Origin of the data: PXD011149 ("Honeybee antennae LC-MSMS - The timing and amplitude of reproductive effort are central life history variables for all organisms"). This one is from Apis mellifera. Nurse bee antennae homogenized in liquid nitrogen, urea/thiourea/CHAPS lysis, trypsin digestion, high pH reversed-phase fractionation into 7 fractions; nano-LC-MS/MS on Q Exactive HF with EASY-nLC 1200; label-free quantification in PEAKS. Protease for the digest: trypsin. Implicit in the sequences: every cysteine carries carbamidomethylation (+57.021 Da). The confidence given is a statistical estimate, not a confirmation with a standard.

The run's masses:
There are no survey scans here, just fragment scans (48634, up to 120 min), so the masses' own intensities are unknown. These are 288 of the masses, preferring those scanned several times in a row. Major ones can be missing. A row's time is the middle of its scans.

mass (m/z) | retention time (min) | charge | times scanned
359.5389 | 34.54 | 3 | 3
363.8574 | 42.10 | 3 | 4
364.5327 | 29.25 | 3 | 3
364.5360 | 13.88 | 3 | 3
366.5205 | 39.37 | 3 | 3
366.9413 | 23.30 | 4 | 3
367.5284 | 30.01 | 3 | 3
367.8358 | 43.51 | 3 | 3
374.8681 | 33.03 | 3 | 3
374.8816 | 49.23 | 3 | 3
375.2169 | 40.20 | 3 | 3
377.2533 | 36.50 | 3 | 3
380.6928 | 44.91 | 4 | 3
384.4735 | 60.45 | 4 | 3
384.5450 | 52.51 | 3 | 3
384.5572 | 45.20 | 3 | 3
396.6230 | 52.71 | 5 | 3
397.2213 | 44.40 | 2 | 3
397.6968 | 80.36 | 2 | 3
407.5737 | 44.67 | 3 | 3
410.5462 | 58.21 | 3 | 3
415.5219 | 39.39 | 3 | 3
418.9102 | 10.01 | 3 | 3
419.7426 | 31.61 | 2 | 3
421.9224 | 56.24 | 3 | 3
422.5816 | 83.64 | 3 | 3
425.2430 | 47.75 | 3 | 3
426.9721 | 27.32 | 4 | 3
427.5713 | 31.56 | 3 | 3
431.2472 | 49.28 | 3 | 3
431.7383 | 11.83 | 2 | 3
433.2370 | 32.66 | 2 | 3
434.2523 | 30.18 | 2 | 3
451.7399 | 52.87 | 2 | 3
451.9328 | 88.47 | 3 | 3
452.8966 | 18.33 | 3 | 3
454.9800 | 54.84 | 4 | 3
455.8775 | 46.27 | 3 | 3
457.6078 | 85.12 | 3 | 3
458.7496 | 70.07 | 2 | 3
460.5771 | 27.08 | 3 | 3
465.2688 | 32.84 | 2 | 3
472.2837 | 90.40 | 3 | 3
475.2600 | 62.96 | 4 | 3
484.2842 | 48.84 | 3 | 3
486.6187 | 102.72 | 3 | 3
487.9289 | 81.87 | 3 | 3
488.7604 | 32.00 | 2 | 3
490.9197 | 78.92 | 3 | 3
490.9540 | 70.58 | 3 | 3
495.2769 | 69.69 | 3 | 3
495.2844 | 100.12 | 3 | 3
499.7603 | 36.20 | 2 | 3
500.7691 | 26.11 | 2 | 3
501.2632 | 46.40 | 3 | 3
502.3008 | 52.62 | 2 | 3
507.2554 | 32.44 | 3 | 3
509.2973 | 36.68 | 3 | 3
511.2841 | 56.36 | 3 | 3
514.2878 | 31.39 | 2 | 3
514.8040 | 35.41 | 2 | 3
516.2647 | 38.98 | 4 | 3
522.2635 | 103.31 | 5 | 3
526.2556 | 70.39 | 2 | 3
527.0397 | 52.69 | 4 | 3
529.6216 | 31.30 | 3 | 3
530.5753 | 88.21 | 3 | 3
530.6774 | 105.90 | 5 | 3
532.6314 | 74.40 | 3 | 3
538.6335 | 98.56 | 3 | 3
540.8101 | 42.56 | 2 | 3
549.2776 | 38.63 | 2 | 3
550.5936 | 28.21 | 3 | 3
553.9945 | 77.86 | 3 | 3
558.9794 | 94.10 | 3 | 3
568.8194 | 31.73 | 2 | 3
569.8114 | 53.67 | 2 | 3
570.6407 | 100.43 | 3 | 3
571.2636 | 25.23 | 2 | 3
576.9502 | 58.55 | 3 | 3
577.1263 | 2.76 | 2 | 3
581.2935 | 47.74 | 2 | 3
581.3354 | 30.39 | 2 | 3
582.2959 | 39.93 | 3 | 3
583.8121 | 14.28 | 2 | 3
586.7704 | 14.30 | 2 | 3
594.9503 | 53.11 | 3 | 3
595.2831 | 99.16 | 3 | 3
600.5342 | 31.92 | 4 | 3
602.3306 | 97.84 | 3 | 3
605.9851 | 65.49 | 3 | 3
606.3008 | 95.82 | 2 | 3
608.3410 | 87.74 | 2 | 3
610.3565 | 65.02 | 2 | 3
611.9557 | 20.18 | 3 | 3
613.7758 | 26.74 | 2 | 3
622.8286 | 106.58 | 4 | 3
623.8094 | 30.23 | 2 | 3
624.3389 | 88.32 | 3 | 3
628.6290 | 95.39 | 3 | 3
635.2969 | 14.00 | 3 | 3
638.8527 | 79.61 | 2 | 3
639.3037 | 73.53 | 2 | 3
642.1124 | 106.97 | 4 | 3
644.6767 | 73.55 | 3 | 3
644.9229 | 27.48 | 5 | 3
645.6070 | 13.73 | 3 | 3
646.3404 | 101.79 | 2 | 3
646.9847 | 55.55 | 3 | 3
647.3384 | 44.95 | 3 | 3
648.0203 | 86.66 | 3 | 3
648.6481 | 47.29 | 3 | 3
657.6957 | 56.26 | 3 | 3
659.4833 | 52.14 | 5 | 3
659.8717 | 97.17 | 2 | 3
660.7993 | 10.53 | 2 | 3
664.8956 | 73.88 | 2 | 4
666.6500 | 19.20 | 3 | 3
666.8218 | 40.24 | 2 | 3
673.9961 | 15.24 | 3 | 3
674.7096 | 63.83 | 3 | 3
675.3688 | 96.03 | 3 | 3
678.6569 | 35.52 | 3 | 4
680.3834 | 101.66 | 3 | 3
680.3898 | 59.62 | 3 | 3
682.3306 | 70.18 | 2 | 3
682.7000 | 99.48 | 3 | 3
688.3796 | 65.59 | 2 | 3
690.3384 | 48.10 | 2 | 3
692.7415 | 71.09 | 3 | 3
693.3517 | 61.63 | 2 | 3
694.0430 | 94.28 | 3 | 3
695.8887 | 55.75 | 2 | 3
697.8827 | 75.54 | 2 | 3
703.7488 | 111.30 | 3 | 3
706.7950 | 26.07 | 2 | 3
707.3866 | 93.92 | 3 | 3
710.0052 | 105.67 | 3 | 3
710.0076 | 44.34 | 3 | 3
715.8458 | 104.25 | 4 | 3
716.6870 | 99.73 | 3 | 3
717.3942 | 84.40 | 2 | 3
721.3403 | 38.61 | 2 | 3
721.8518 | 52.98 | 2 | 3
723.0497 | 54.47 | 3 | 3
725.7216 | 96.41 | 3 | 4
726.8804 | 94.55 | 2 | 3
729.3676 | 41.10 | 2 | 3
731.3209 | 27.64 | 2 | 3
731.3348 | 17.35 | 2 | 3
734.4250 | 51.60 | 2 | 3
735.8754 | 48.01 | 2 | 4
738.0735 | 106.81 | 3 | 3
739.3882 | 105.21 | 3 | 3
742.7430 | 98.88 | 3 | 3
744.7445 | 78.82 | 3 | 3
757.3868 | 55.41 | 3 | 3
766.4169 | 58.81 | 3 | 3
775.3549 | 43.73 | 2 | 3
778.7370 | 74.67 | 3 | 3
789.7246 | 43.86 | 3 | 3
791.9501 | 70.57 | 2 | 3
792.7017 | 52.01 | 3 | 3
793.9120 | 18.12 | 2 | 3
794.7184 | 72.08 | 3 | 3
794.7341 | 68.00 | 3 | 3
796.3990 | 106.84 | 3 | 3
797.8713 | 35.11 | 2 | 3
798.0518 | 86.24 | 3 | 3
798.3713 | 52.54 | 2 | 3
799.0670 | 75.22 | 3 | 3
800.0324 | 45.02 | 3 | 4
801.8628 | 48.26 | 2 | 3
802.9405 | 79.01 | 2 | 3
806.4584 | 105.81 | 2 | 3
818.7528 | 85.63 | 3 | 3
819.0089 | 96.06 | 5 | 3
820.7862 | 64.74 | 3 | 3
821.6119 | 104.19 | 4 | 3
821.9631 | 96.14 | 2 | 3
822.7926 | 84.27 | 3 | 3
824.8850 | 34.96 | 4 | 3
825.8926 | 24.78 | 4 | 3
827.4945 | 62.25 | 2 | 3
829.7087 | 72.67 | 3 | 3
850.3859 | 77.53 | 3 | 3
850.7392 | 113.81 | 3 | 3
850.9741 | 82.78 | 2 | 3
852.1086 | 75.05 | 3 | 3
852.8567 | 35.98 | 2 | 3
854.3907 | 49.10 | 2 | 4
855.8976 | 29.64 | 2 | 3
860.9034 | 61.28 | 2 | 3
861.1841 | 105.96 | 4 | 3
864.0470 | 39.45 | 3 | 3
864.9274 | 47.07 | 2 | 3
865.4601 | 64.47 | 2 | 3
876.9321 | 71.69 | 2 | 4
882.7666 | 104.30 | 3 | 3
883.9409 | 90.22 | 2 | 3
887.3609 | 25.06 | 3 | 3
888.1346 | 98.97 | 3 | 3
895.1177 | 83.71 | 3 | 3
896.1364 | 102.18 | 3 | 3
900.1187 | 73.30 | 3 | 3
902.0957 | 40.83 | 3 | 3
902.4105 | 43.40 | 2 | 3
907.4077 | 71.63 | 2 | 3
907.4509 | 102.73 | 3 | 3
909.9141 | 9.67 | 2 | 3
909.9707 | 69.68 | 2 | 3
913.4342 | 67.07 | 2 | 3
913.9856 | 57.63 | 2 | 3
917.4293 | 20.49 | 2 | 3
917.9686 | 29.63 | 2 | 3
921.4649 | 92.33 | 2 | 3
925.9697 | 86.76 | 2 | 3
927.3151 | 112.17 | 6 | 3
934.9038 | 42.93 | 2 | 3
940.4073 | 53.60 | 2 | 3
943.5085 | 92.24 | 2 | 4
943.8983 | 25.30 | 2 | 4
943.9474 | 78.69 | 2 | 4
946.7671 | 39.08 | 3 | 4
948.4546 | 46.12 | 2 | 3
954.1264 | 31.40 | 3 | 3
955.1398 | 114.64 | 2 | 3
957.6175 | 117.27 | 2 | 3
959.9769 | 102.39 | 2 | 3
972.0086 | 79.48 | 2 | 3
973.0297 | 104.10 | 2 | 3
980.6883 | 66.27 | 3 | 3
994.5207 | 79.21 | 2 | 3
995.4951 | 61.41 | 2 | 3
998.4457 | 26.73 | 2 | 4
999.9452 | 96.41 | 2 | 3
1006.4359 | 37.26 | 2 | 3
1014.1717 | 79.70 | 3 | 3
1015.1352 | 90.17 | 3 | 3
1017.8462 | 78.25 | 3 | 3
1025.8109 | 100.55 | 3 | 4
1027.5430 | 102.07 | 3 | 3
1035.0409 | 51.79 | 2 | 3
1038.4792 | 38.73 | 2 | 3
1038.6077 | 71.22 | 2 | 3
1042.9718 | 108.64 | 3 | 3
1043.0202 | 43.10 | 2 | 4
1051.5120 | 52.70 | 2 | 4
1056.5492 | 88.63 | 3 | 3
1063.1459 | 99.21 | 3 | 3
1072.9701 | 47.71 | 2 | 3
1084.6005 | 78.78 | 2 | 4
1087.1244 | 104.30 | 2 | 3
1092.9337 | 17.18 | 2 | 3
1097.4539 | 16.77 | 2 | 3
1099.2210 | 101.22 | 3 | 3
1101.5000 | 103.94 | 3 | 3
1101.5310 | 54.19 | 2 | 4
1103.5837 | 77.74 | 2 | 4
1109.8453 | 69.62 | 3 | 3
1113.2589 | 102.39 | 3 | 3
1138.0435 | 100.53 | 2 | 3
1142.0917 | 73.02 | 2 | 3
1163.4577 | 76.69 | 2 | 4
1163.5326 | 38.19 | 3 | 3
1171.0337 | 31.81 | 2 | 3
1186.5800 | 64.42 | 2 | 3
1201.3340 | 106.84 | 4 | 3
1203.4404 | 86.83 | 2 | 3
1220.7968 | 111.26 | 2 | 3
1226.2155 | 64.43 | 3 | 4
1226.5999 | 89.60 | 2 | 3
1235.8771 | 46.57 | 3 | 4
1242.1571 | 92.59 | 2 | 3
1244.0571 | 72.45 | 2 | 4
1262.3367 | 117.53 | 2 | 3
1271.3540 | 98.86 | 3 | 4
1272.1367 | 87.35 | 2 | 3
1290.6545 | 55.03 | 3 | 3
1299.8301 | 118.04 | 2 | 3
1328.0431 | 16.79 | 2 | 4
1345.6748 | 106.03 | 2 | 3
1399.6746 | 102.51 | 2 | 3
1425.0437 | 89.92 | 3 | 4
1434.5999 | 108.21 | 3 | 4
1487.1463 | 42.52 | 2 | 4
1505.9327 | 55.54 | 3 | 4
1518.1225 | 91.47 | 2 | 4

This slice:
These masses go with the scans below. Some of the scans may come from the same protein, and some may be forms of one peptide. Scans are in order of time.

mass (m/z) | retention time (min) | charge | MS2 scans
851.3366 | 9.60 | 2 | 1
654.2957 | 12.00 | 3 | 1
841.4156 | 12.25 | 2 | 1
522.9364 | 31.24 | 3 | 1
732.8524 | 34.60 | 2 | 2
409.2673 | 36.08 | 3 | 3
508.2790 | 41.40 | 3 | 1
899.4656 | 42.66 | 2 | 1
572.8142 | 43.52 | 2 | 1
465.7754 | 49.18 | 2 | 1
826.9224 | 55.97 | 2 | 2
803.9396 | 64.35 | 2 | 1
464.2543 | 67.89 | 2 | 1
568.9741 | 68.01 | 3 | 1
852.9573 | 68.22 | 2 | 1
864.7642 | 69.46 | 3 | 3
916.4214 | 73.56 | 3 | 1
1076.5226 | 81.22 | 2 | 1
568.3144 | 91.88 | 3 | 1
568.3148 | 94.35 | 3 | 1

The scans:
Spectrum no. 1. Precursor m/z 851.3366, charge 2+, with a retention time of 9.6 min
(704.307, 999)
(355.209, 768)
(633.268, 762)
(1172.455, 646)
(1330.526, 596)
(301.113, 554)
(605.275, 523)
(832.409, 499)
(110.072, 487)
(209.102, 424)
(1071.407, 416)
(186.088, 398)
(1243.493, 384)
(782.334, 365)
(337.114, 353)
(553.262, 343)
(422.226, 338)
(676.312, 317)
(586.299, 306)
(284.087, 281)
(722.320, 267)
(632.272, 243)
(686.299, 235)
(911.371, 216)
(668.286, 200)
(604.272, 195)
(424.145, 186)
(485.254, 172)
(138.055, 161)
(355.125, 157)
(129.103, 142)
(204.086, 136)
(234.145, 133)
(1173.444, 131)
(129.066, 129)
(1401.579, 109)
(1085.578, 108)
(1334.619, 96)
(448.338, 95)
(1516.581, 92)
Likeliest peptide: GQDASATCENDMSTSK, probability 99%
Protein: Uncharacterized protein LOC724773 (724773, A0A7M7LKH1)
Identified fragments:
m/z 1172.455: y10
m/z 1330.526: y12
m/z 301.113: b3
m/z 1071.407: y9
m/z 186.088: b2
m/z 1243.493: y11
m/z 782.334: y7
m/z 553.262: y5
m/z 422.226: y4
m/z 284.087: b3-NH3
m/z 911.371: y8
m/z 668.286: y6
m/z 355.125: b4-NH3
m/z 129.103: y1-H2O
m/z 234.145: y2
m/z 1401.579: y13
m/z 1516.581: y14

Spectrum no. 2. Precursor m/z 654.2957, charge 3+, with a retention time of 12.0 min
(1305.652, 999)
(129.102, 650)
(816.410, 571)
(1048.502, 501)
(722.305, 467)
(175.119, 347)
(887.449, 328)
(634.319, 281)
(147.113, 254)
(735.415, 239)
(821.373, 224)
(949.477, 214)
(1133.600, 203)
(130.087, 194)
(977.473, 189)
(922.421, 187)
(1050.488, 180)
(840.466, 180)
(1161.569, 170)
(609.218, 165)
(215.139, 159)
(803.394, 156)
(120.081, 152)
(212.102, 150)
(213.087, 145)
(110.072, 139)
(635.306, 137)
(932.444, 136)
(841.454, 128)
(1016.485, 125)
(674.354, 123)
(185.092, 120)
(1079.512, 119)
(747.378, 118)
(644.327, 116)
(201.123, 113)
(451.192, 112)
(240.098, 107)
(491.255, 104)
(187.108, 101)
Likeliest peptide: IEDVDENEEAPEEEGKK via the M+1 peak, probability 90%
Protein: Heat shock protein 83 (LOC411700, A0A7M7GZK8)
Identified fragments:
m/z 129.102: y1-H2O
m/z 816.410: y7
m/z 887.449: y8
m/z 147.113: y1
m/z 130.087: y1-NH3
m/z 215.139: a2
m/z 1016.485: y9

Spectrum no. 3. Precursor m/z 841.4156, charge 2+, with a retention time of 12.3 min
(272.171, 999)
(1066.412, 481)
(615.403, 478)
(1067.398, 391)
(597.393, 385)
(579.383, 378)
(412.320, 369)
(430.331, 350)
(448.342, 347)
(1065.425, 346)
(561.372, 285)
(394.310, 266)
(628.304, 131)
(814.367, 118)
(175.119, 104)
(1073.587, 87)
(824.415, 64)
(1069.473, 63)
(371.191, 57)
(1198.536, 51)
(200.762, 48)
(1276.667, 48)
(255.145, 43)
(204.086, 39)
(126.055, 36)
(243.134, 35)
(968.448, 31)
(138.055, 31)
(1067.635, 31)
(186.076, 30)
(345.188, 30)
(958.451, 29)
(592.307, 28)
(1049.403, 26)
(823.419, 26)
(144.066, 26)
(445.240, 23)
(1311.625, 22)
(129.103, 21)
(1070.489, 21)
Likeliest peptide: IEQIETTDTNSTTTK, probability 90%
Protein: Uncharacterized protein LOC727239 (LOC727239, A0A7M7ML58)
Identified fragments:
m/z 371.191: b3
m/z 1198.536: y11
m/z 243.134: b2
m/z 968.448: y9
m/z 1311.625: y12
m/z 129.103: y1-H2O

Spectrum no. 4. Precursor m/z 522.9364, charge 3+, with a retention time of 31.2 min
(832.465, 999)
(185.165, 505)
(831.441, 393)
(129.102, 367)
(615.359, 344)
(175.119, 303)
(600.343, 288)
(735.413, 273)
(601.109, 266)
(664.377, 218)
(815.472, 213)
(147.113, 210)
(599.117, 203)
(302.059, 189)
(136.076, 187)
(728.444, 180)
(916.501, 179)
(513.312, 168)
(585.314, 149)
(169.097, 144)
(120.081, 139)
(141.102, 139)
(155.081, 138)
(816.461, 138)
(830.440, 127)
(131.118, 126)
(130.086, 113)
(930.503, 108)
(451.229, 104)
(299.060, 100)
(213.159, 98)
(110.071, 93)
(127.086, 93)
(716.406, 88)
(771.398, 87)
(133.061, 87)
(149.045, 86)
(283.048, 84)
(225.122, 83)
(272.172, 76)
Likeliest peptide: LQGPATADEVHGMLK, probability 60%
Protein: Glycerol-3-phosphate dehydrogenase [NAD(+)] (LOC102656448, A0A7M7GPG1), if the peptide is right
Identified fragments:
m/z 129.102: y1-H2O
m/z 147.113: y1
m/z 585.314: y5
m/z 130.086: y1-NH3
m/z 110.071: immonium H
m/z 225.122: b2-NH3

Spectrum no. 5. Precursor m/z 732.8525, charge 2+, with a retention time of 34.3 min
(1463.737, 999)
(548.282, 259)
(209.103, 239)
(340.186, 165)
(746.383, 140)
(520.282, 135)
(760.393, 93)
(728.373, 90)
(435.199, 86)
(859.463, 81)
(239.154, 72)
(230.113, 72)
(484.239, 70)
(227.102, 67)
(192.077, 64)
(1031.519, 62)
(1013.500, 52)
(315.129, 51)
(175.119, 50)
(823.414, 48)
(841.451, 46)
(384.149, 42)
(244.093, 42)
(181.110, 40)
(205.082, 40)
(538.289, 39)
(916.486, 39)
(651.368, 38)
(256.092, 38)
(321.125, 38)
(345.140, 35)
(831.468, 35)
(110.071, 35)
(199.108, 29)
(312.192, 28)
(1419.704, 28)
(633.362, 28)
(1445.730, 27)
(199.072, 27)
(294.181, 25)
Likeliest peptide: AHPELPTIGDTQDA, probability 99%
Protein: Glycerol-3-phosphate dehydrogenase [NAD(+)] (LOC102656448, A0A7M7GPG1)
Identified fragments:
m/z 548.282: b5
m/z 209.103: b2
m/z 340.186: int. PEL
m/z 746.383: b7
m/z 728.373: b7-H2O
m/z 435.199: b4
m/z 859.463: b8
m/z 484.239: int. PTIGD
m/z 1031.519: b10
m/z 1013.500: b10-H2O
m/z 315.129: y3-H2O
m/z 841.451: b8-H2O
m/z 181.110: a2
m/z 205.082: y2
m/z 538.289: int. PELPT
m/z 916.486: b9
m/z 651.368: int. PELPTI
m/z 345.140: int. DTQ
m/z 831.468: a8
m/z 110.071: immonium H
m/z 312.192: int. LPT
m/z 294.181: int. LPT-H2O

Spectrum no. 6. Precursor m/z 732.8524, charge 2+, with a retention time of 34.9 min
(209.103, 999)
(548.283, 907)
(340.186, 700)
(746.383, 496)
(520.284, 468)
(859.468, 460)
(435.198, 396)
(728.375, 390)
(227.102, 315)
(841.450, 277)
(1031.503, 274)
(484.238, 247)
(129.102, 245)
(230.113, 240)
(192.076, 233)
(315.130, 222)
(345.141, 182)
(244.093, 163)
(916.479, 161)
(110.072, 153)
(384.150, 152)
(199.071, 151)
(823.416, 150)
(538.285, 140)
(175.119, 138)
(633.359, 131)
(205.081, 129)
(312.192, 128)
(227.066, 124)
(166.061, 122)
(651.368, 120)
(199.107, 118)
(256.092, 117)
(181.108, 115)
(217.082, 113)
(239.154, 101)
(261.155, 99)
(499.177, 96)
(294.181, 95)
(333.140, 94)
Same precursor as scan 5. Recurring here: that scan's b2, b4, b5, b7, b8, b9 and y2.
Likeliest peptide: AHPELPTIGDTQDA, probability 99%
Protein: Glycerol-3-phosphate dehydrogenase [NAD(+)] (LOC102656448, A0A7M7GPG1)
Identified fragments:
m/z 209.103: b2
m/z 548.283: b5
m/z 340.186: int. PEL
m/z 746.383: b7
m/z 520.284: a5
m/z 859.468: b8
m/z 435.198: b4
m/z 728.375: b7-H2O
m/z 227.102: int. PE
m/z 841.450: b8-H2O
m/z 484.238: int. PTIGD
m/z 230.113: int. TQ
m/z 315.130: y3-H2O
m/z 345.141: int. DTQ
m/z 244.093: int. QD
m/z 916.479: b9
m/z 110.072: immonium H
m/z 199.071: int. DT-H2O
m/z 538.285: int. PELPT
m/z 205.081: y2
m/z 312.192: int. LPT
m/z 651.368: int. PELPTI
m/z 199.107: int. PT
m/z 181.108: a2
m/z 217.082: int. DT
m/z 294.181: int. LPT-H2O
m/z 333.140: y3

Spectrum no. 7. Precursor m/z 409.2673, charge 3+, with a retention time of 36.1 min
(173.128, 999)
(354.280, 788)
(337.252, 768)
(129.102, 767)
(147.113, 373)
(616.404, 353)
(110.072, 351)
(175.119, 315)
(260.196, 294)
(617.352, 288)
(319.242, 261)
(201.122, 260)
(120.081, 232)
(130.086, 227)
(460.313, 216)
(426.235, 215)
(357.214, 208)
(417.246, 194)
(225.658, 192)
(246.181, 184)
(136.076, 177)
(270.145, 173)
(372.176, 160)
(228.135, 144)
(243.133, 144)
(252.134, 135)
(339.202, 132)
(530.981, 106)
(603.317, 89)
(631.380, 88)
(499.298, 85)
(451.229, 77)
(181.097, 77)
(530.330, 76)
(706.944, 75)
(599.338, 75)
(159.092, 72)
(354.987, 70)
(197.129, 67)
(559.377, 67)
Likeliest peptide: IKPTAVGVSLIK, probability 90%
Protein: Glycerol-3-phosphate dehydrogenase [NAD(+)] (LOC102656448, A0A7M7GPG1)
Identified fragments:
m/z 129.102: y1-H2O
m/z 147.113: y1
m/z 616.404: y6
m/z 260.196: y2
m/z 130.086: y1-NH3
m/z 460.313: y4
m/z 559.377: y5

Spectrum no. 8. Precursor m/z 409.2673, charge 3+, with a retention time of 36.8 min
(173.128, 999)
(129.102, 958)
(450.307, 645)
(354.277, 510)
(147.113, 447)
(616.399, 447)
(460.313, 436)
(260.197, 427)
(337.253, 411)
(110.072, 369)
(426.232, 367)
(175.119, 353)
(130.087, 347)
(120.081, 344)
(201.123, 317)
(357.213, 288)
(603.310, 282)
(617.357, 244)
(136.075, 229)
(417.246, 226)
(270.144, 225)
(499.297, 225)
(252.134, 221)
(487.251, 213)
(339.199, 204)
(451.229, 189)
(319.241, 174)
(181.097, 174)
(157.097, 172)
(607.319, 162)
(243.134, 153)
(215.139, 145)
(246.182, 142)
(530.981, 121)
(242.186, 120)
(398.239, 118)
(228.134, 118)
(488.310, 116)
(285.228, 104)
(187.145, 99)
Same precursor as scan 7. Recurring here: scan 7's y1, y2, y4 and y6.
Likeliest peptide: IKPTAVGVSLIK, probability 99%
Protein: Glycerol-3-phosphate dehydrogenase [NAD(+)] (LOC102656448, A0A7M7GPG1)
Identified fragments:
m/z 129.102: y1-H2O
m/z 147.113: y1
m/z 616.399: y6
m/z 460.313: y4
m/z 260.197: y2
m/z 130.087: y1-NH3
m/z 242.186: b2
m/z 187.145: y3(2+)

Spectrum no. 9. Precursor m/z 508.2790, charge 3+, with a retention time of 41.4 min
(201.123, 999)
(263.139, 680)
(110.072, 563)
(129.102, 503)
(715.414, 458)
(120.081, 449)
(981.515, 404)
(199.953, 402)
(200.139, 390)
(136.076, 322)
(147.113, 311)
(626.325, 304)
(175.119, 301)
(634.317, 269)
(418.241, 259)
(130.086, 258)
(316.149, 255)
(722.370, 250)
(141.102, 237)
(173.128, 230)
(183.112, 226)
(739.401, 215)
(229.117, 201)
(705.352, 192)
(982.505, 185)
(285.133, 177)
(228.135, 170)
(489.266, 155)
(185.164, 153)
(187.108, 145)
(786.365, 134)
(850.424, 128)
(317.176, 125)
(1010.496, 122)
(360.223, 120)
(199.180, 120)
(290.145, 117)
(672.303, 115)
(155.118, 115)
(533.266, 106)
Likeliest peptide: LSDIINQLHENVK, probability 99%
Protein: Glycerol-3-phosphate dehydrogenase [NAD(+)] (LOC102656448, A0A7M7GPG1)
Identified fragments:
m/z 201.123: b2
m/z 110.072: immonium H
m/z 129.102: y1-H2O
m/z 981.515: y8
m/z 147.113: y1
m/z 626.325: y5
m/z 130.086: y1-NH3
m/z 316.149: b3
m/z 173.128: a2
m/z 183.112: b2-H2O
m/z 489.266: y4
m/z 360.223: y3

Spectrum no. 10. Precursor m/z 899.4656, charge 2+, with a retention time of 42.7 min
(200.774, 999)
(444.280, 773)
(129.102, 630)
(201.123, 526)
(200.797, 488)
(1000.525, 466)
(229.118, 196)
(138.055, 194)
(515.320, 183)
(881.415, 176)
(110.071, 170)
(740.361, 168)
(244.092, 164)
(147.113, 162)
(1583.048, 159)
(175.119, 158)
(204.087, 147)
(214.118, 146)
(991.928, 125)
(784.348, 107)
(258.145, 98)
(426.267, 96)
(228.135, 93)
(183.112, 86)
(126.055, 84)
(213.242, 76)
Likeliest peptide: EVVNENIENLEAPTVK, probability 90%
Protein: Uncharacterized protein LOC727239 (LOC727239, A0A7M7ML58)
Identified fragments:
m/z 444.280: y4
m/z 129.102: y1-H2O
m/z 201.123: a2
m/z 1000.525: y9
m/z 229.118: b2
m/z 515.320: y5
m/z 147.113: y1
m/z 426.267: y4-H2O

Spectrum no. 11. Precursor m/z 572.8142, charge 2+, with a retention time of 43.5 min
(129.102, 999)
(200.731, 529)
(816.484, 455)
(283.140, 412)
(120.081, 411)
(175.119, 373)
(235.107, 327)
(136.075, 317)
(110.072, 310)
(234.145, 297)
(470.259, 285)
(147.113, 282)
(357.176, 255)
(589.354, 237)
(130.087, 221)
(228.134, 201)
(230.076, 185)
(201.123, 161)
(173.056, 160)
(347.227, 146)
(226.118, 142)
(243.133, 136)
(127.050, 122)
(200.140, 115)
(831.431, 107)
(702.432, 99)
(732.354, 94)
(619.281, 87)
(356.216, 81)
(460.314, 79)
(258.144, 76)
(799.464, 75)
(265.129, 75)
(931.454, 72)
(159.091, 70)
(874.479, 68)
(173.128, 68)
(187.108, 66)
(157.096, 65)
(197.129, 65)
Likeliest peptide: GDGVNIELISK, probability 99%
Protein: Glycerol-3-phosphate dehydrogenase [NAD(+)] (LOC102656448, A0A7M7GPG1)
Identified fragments:
m/z 129.102: y1-H2O
m/z 816.484: y7
m/z 234.145: y2
m/z 470.259: int. NIEL
m/z 147.113: y1
m/z 357.176: int. NIE
m/z 589.354: y5
m/z 130.087: y1-NH3
m/z 230.076: b3
m/z 173.056: b2
m/z 347.227: y3
m/z 702.432: y6
m/z 356.216: int. IEL
m/z 460.314: y4
m/z 799.464: y7-NH3

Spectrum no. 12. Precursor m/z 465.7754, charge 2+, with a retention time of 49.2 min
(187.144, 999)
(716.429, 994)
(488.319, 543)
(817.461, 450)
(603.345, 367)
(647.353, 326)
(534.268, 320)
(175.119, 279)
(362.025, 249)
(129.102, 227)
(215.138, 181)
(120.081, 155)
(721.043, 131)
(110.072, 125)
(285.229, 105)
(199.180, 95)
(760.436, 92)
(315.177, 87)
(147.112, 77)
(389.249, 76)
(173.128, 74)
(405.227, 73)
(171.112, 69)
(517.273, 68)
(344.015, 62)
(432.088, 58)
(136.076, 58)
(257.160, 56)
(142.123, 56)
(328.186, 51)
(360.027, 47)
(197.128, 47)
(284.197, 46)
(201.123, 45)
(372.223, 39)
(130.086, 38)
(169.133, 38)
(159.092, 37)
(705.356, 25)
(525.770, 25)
Likeliest peptide: LGLIEMVR, probability 99%
Protein: Glycerol-3-phosphate dehydrogenase [NAD(+)] (LOC102656448, A0A7M7GPG1)
Identified fragments:
m/z 817.461: y7
m/z 647.353: y5
m/z 534.268: y4
m/z 175.119: y1
m/z 760.436: y6
m/z 315.177: y5-H2O(2+)
m/z 405.227: y3
m/z 171.112: b2
m/z 257.160: y2-NH3
m/z 284.197: b3
Looks chimeric with: TIIDVLTR [z=2] - b2 215.138, y3 389.249, y4 488.319, y5 603.345, y6 716.429

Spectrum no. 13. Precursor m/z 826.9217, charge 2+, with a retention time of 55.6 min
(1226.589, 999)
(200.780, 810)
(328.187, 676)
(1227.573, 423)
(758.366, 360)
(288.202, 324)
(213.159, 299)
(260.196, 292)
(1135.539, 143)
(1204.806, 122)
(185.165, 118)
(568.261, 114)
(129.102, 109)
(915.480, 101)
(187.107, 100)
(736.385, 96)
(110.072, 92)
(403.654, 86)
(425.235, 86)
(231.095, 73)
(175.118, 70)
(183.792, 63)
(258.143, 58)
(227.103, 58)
Likeliest peptide: VLDVPEELPEEDIR, probability 90%
Protein: Uncharacterized protein LOC724773 (724773, A0A7M7LKH1)
Identified fragments:
m/z 1226.589: y10
m/z 328.187: b3
m/z 758.366: y6
m/z 288.202: y2
m/z 213.159: b2
m/z 185.165: a2
m/z 175.118: y1
m/z 227.103: int. PE

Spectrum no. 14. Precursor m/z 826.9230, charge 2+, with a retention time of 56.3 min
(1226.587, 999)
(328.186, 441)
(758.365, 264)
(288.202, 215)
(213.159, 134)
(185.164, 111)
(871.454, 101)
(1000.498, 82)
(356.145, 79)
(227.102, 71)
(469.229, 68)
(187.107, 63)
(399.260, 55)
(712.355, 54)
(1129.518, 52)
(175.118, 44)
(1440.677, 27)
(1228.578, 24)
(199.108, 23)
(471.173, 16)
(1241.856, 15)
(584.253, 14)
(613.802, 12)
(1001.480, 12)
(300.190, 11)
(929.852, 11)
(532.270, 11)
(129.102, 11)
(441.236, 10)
The same precursor as scan 13. The peaks in common include that scan's b2, b3, y1, y2, y6 and y10.
Likeliest peptide: VLDVPEELPEEDIR, probability 99%
Protein: Uncharacterized protein LOC724773 (724773, A0A7M7LKH1)
Identified fragments:
m/z 1226.587: y10
m/z 328.186: b3
m/z 758.365: y6
m/z 288.202: y2
m/z 213.159: b2
m/z 185.164: a2
m/z 871.454: y7
m/z 1000.498: y8
m/z 356.145: int. PEE
m/z 227.102: int. PE
m/z 469.229: int. PEEL
m/z 1129.518: y9
m/z 175.118: y1
m/z 1440.677: y12
m/z 199.108: int. PE-CO
m/z 471.173: int. PEED
m/z 584.253: int. PEEDI
m/z 613.802: y10(2+)
m/z 300.190: a3
m/z 532.270: y4

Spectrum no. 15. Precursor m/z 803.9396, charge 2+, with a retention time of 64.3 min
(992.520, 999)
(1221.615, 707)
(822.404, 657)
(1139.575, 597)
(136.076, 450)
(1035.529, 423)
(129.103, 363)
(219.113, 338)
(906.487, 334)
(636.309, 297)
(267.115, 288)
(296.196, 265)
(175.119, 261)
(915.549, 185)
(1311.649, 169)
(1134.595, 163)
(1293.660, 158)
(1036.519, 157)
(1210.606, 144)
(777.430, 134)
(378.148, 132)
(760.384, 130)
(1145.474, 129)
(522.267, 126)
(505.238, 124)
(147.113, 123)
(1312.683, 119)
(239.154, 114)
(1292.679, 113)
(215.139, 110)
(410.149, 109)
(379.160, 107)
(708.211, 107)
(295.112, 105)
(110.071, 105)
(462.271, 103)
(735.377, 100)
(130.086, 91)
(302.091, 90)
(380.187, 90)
Likeliest peptide: VTLASVEETSTLLSR via the M+1 peak, probability 90%
Protein: Uncharacterized protein LOC724773 (724773, A0A7M7LKH1)
Identified fragments:
m/z 1221.615: y11
m/z 1035.529: y9
m/z 906.487: y8
m/z 296.196: b3-H2O
m/z 175.119: y1
m/z 1134.595: y10
m/z 1292.679: y12

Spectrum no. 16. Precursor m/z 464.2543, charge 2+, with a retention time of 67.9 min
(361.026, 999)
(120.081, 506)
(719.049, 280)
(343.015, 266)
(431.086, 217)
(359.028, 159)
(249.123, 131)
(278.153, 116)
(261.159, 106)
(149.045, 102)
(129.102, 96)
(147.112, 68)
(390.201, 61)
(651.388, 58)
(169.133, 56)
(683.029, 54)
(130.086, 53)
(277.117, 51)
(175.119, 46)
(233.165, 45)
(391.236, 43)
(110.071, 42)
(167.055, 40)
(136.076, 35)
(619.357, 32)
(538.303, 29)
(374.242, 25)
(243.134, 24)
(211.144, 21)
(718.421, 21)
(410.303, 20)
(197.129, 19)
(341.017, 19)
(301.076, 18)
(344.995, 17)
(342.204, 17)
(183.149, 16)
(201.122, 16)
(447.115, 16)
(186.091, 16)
Likeliest peptide: FELFIMK, probability 99%
Protein: Lysine--tRNA ligase (551538, A0A7M7GVV0)
Identified fragments:
m/z 120.081: immonium F
m/z 249.123: a2
m/z 278.153: y2
m/z 129.102: y1-H2O
m/z 147.112: y1
m/z 390.201: b3
m/z 651.388: y5
m/z 130.086: y1-NH3
m/z 277.117: b2
m/z 391.236: y3
m/z 538.303: y4
m/z 374.242: int. LFI

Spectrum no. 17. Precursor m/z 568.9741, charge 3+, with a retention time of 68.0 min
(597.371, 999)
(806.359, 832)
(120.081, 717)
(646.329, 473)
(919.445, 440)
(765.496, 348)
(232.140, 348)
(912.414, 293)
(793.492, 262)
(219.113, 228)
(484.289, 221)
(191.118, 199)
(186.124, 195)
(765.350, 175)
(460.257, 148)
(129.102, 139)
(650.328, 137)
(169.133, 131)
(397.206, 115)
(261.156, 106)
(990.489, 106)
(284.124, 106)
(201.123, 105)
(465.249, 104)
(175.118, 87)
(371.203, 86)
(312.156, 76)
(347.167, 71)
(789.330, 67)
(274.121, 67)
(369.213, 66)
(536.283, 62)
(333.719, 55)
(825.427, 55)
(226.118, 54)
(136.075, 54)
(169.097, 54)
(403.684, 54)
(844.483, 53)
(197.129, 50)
Likeliest peptide: VRDLLPVFDNAGFNK, probability 99%
Protein: Uncharacterized protein LOC724773 (724773, A0A7M7LKH1)
Identified fragments:
m/z 597.371: b5
m/z 120.081: b2-NH3(2+)
m/z 765.496: a7
m/z 912.414: y8
m/z 793.492: b7
m/z 484.289: b4
m/z 765.350: y7
m/z 129.102: y1-H2O
m/z 650.328: y6
m/z 261.156: y2
m/z 465.249: y4
m/z 371.203: b3
m/z 536.283: y5

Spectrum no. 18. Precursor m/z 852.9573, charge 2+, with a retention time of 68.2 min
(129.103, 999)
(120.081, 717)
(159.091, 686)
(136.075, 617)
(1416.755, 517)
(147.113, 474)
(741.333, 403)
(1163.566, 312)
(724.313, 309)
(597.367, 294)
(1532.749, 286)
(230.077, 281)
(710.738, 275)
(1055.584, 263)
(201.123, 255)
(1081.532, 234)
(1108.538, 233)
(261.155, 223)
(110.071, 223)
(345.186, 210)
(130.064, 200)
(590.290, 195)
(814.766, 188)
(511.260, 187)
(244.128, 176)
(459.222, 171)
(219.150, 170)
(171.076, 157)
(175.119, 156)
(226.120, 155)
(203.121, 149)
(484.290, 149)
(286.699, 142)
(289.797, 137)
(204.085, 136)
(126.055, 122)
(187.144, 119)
Same neutral mass as scan 17, in a different charge state and at about the same time. The peaks in common include that scan's b4, b5 and y2.
Likeliest peptide: VRDLLPVFDNAGFNK, probability 90%
Protein: Uncharacterized protein LOC724773 (724773, A0A7M7LKH1)
Identified fragments:
m/z 129.103: y1-H2O
m/z 120.081: immonium F
m/z 147.113: y1
m/z 597.367: b5
m/z 1055.584: b9
m/z 1108.538: y10
m/z 261.155: y2
m/z 244.128: y2-NH3
m/z 459.222: int. PVFD
m/z 484.290: b4

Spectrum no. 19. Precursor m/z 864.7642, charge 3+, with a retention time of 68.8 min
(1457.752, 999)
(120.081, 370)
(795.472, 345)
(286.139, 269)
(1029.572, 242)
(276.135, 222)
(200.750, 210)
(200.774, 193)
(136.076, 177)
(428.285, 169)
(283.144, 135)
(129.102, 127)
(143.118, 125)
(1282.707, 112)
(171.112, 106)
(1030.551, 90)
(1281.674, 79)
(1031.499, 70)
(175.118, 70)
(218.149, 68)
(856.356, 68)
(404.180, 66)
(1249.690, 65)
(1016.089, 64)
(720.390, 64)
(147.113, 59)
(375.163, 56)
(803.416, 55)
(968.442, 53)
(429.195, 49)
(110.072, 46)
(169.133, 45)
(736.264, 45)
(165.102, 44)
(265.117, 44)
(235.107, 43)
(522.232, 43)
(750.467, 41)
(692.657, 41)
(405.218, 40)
Likeliest peptide: GLDFYGATYFPTETPHPAAQPLAK, probability 90%
Protein: Uncharacterized protein LOC724773 (724773, A0A7M7LKH1)
Identified fragments:
m/z 120.081: immonium F
m/z 795.472: y8
m/z 286.139: b3
m/z 1029.572: y10
m/z 136.076: immonium Y
m/z 428.285: y4
m/z 129.102: y1-H2O
m/z 143.118: a2
m/z 171.112: b2
m/z 218.149: y2
m/z 720.390: y14-H2O(2+)
m/z 147.113: y1
m/z 429.195: int. PTET
m/z 110.072: immonium H
m/z 265.117: int. TY

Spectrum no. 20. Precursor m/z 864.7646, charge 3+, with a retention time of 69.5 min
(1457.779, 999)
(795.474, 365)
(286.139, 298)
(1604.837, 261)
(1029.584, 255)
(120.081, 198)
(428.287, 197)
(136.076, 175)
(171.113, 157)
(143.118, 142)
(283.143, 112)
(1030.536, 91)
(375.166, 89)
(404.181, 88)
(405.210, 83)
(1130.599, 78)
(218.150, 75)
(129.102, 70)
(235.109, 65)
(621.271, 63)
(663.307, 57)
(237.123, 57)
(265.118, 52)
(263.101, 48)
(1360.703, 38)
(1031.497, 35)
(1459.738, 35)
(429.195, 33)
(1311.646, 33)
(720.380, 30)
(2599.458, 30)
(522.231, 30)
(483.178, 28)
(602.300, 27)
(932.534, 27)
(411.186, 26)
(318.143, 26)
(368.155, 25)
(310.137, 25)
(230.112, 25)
The same precursor as scan 19. Recurring here: scan 19's b2, b3, y2, y4, y8 and y10.
Likeliest peptide: GLDFYGATYFPTETPHPAAQPLAK, probability 90%
Protein: Uncharacterized protein LOC724773 (724773, A0A7M7LKH1)
Identified fragments:
m/z 1457.779: y14
m/z 795.474: y8
m/z 286.139: b3
m/z 1604.837: y15
m/z 1029.584: y10
m/z 120.081: immonium F
m/z 428.287: y4
m/z 136.076: immonium Y
m/z 171.113: b2
m/z 143.118: a2
m/z 218.150: y2
m/z 129.102: y1-H2O
m/z 235.109: int. DF-CO
m/z 663.307: int. PTETPH
m/z 237.123: int. TY-CO
m/z 265.118: int. TY
m/z 263.101: int. DF
m/z 1360.703: y13
m/z 429.195: int. PTET
m/z 720.380: y14-H2O(2+)
m/z 602.300: int. PHPAAQ
m/z 932.534: y9
m/z 230.112: int. GAT

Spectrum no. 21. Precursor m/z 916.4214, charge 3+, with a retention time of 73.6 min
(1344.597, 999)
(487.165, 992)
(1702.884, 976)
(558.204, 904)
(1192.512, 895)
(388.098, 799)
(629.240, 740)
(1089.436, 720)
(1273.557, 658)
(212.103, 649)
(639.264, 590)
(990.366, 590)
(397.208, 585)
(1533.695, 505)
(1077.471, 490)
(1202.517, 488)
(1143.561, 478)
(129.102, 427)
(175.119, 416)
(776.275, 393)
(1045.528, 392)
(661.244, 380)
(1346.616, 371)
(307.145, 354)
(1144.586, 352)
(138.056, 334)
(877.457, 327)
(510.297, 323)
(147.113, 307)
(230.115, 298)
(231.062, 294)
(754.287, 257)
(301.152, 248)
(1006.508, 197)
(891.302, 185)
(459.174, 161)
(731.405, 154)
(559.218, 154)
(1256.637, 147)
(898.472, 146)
Likeliest peptide: ASAAAEELDNEICNDVNEADNNLKK, probability 90%
Protein: tRNA (cytosine(34)-C(5))-methyltransferase (411579, A0A7M7IFD0)
Identified fragments:
m/z 212.103: b3-H2O
m/z 1533.695: y13
m/z 129.102: y1-H2O
m/z 1045.528: y9
m/z 1144.586: y10
m/z 147.113: y1
m/z 230.115: b3
m/z 301.152: b4
m/z 731.405: y6

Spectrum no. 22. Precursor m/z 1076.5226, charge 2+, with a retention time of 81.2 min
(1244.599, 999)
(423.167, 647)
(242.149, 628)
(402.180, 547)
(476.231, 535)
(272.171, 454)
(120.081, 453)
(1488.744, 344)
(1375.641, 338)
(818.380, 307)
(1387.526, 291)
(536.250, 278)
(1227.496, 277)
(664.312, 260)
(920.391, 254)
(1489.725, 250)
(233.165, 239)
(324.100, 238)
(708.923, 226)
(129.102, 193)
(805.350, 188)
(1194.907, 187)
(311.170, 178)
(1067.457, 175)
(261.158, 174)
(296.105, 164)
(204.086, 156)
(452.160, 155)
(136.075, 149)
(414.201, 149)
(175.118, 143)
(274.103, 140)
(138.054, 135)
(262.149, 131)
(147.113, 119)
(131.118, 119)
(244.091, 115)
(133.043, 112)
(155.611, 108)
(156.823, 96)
Likeliest peptide: IQCYVLMGANLANEVAEEK, probability 90%
Protein: Glycerol-3-phosphate dehydrogenase [NAD(+)] (LOC102656448, A0A7M7GPG1)
Identified fragments:
m/z 1244.599: y12
m/z 423.167: int. CYV
m/z 242.149: b2
m/z 402.180: b3
m/z 476.231: y4
m/z 1488.744: y14
m/z 1375.641: y13
m/z 818.380: y7
m/z 536.250: int. CYVL
m/z 664.312: b5
m/z 129.102: y1-H2O
m/z 452.160: int. QCY
m/z 136.075: immonium Y
m/z 147.113: y1
m/z 133.043: immonium C(cam)
Looks chimeric with: FLTGDTMCCFDCELMPR [z=2] - y1 175.118, b2 261.158, y2 272.171, y7 920.391, y8 1067.457, y9 1227.496, y10 1387.526

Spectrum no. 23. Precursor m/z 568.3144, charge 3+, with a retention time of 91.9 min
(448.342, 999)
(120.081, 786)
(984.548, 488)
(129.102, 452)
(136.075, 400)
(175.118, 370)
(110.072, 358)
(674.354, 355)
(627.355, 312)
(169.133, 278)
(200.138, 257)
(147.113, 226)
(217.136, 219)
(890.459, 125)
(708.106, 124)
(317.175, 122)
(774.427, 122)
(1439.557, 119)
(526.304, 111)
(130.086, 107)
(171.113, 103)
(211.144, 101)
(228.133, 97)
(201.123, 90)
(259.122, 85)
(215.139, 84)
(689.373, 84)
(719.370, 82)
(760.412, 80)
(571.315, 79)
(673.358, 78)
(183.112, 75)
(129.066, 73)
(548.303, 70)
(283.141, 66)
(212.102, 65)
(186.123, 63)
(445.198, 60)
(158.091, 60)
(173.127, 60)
Likeliest peptide: NLTDKFPLFTTIHR, probability 90%
Protein: Glycerol-3-phosphate dehydrogenase [NAD(+)] (LOC102656448, A0A7M7GPG1)
Identified fragments:
m/z 120.081: immonium F
m/z 984.548: y8
m/z 175.118: y1
m/z 110.072: immonium H
m/z 627.355: y5
m/z 200.138: a2
m/z 774.427: y6
m/z 526.304: y4
m/z 228.133: b2
m/z 719.370: b6
m/z 158.091: y1-NH3

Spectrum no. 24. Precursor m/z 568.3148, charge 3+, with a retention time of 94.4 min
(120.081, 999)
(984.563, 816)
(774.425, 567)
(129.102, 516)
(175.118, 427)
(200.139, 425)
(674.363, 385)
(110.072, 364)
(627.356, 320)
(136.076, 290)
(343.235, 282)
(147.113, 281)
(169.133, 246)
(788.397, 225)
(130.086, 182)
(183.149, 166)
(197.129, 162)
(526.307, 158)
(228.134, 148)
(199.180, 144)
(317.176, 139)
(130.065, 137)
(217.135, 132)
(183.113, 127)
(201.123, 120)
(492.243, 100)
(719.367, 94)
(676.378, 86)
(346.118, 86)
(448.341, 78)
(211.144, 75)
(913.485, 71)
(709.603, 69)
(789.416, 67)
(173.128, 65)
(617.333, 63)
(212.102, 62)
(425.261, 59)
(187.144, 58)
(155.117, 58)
The same precursor as scan 23, but 2 min later. Recurring here: scan 23's b2, b6, y1, y4, y5, y6 and y8.
Likeliest peptide: NLTDKFPLFTTIHR, probability 99%
Protein: Glycerol-3-phosphate dehydrogenase [NAD(+)] (LOC102656448, A0A7M7GPG1)
Identified fragments:
m/z 120.081: immonium F
m/z 984.563: y8
m/z 774.425: y6
m/z 175.118: y1
m/z 200.139: a2
m/z 110.072: immonium H
m/z 627.356: y5
m/z 183.149: int. PL-CO
m/z 526.307: y4
m/z 228.134: b2
m/z 492.243: int. TDKF
m/z 719.367: b6
m/z 211.144: int. PL
m/z 425.261: y3

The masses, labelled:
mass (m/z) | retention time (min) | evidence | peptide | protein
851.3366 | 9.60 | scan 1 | GQDASATCENDMSTSK | Uncharacterized protein LOC724773 (A0A7M7LKH1)
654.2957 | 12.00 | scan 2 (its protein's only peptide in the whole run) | IEDVDENEEAPEEEGKK via the M+1 peak | Heat shock protein 83 (A0A7M7GZK8) (rests on one peptide)
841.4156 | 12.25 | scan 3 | IEQIETTDTNSTTTK | Uncharacterized protein LOC727239 (A0A7M7ML58)
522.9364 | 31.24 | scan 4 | LQGPATADEVHGMLK (uncertain) | Glycerol-3-phosphate dehydrogenase [NAD(+)] (A0A7M7GPG1), if the peptide is right
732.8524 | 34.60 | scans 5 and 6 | AHPELPTIGDTQDA | Glycerol-3-phosphate dehydrogenase [NAD(+)] (A0A7M7GPG1)
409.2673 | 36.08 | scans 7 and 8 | IKPTAVGVSLIK | Glycerol-3-phosphate dehydrogenase [NAD(+)] (A0A7M7GPG1)
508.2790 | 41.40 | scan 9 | LSDIINQLHENVK | Glycerol-3-phosphate dehydrogenase [NAD(+)] (A0A7M7GPG1)
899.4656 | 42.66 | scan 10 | EVVNENIENLEAPTVK | Uncharacterized protein LOC727239 (A0A7M7ML58)
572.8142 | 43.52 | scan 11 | GDGVNIELISK | Glycerol-3-phosphate dehydrogenase [NAD(+)] (A0A7M7GPG1)
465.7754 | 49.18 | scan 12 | LGLIEMVR | Glycerol-3-phosphate dehydrogenase [NAD(+)] (A0A7M7GPG1)
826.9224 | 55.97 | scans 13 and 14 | VLDVPEELPEEDIR | Uncharacterized protein LOC724773 (A0A7M7LKH1)
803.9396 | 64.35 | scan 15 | VTLASVEETSTLLSR via the M+1 peak | Uncharacterized protein LOC724773 (A0A7M7LKH1)
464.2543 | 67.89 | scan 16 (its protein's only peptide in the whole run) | FELFIMK | Lysine--tRNA ligase (A0A7M7GVV0) (rests on one peptide)
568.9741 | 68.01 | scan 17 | VRDLLPVFDNAGFNK | Uncharacterized protein LOC724773 (A0A7M7LKH1)
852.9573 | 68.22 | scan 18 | VRDLLPVFDNAGFNK | Uncharacterized protein LOC724773 (A0A7M7LKH1)
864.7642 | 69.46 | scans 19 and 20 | GLDFYGATYFPTETPHPAAQPLAK | Uncharacterized protein LOC724773 (A0A7M7LKH1)
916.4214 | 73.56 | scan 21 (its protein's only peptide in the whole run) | ASAAAEELDNEICNDVNEADNNLKK | tRNA (cytosine(34)-C(5))-methyltransferase (A0A7M7IFD0) (rests on one peptide)
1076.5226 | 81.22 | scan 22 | IQCYVLMGANLANEVAEEK | Glycerol-3-phosphate dehydrogenase [NAD(+)] (A0A7M7GPG1)
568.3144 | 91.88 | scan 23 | NLTDKFPLFTTIHR | Glycerol-3-phosphate dehydrogenase [NAD(+)] (A0A7M7GPG1)
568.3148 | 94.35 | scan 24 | NLTDKFPLFTTIHR | Glycerol-3-phosphate dehydrogenase [NAD(+)] (A0A7M7GPG1)

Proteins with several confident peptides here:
- Scans 1, 13, 14, 15, 17, 18, 19 and 20: 5 peptides of Uncharacterized protein LOC724773 (724773, A0A7M7LKH1). These scans cover residues 5-20, 137-150, 202-240 and 258-272 of its 286 residues.
- Scans 3 and 10: 2 peptides of Uncharacterized protein LOC727239 (LOC727239, A0A7M7ML58). These scans cover residues 57-71 and 159-174 of its 452 residues.
- Scans 5, 6, 7, 8, 9, 11, 12, 22, 23 and 24: 7 peptides of Glycerol-3-phosphate dehydrogenase [NAD(+)] (LOC102656448, A0A7M7GPG1). These scans cover residues 54-66, 113-124, 129-139, 147-165, 235-242, 318-331 and 348-361 of its 361 residues. Scan 4 may belong here too.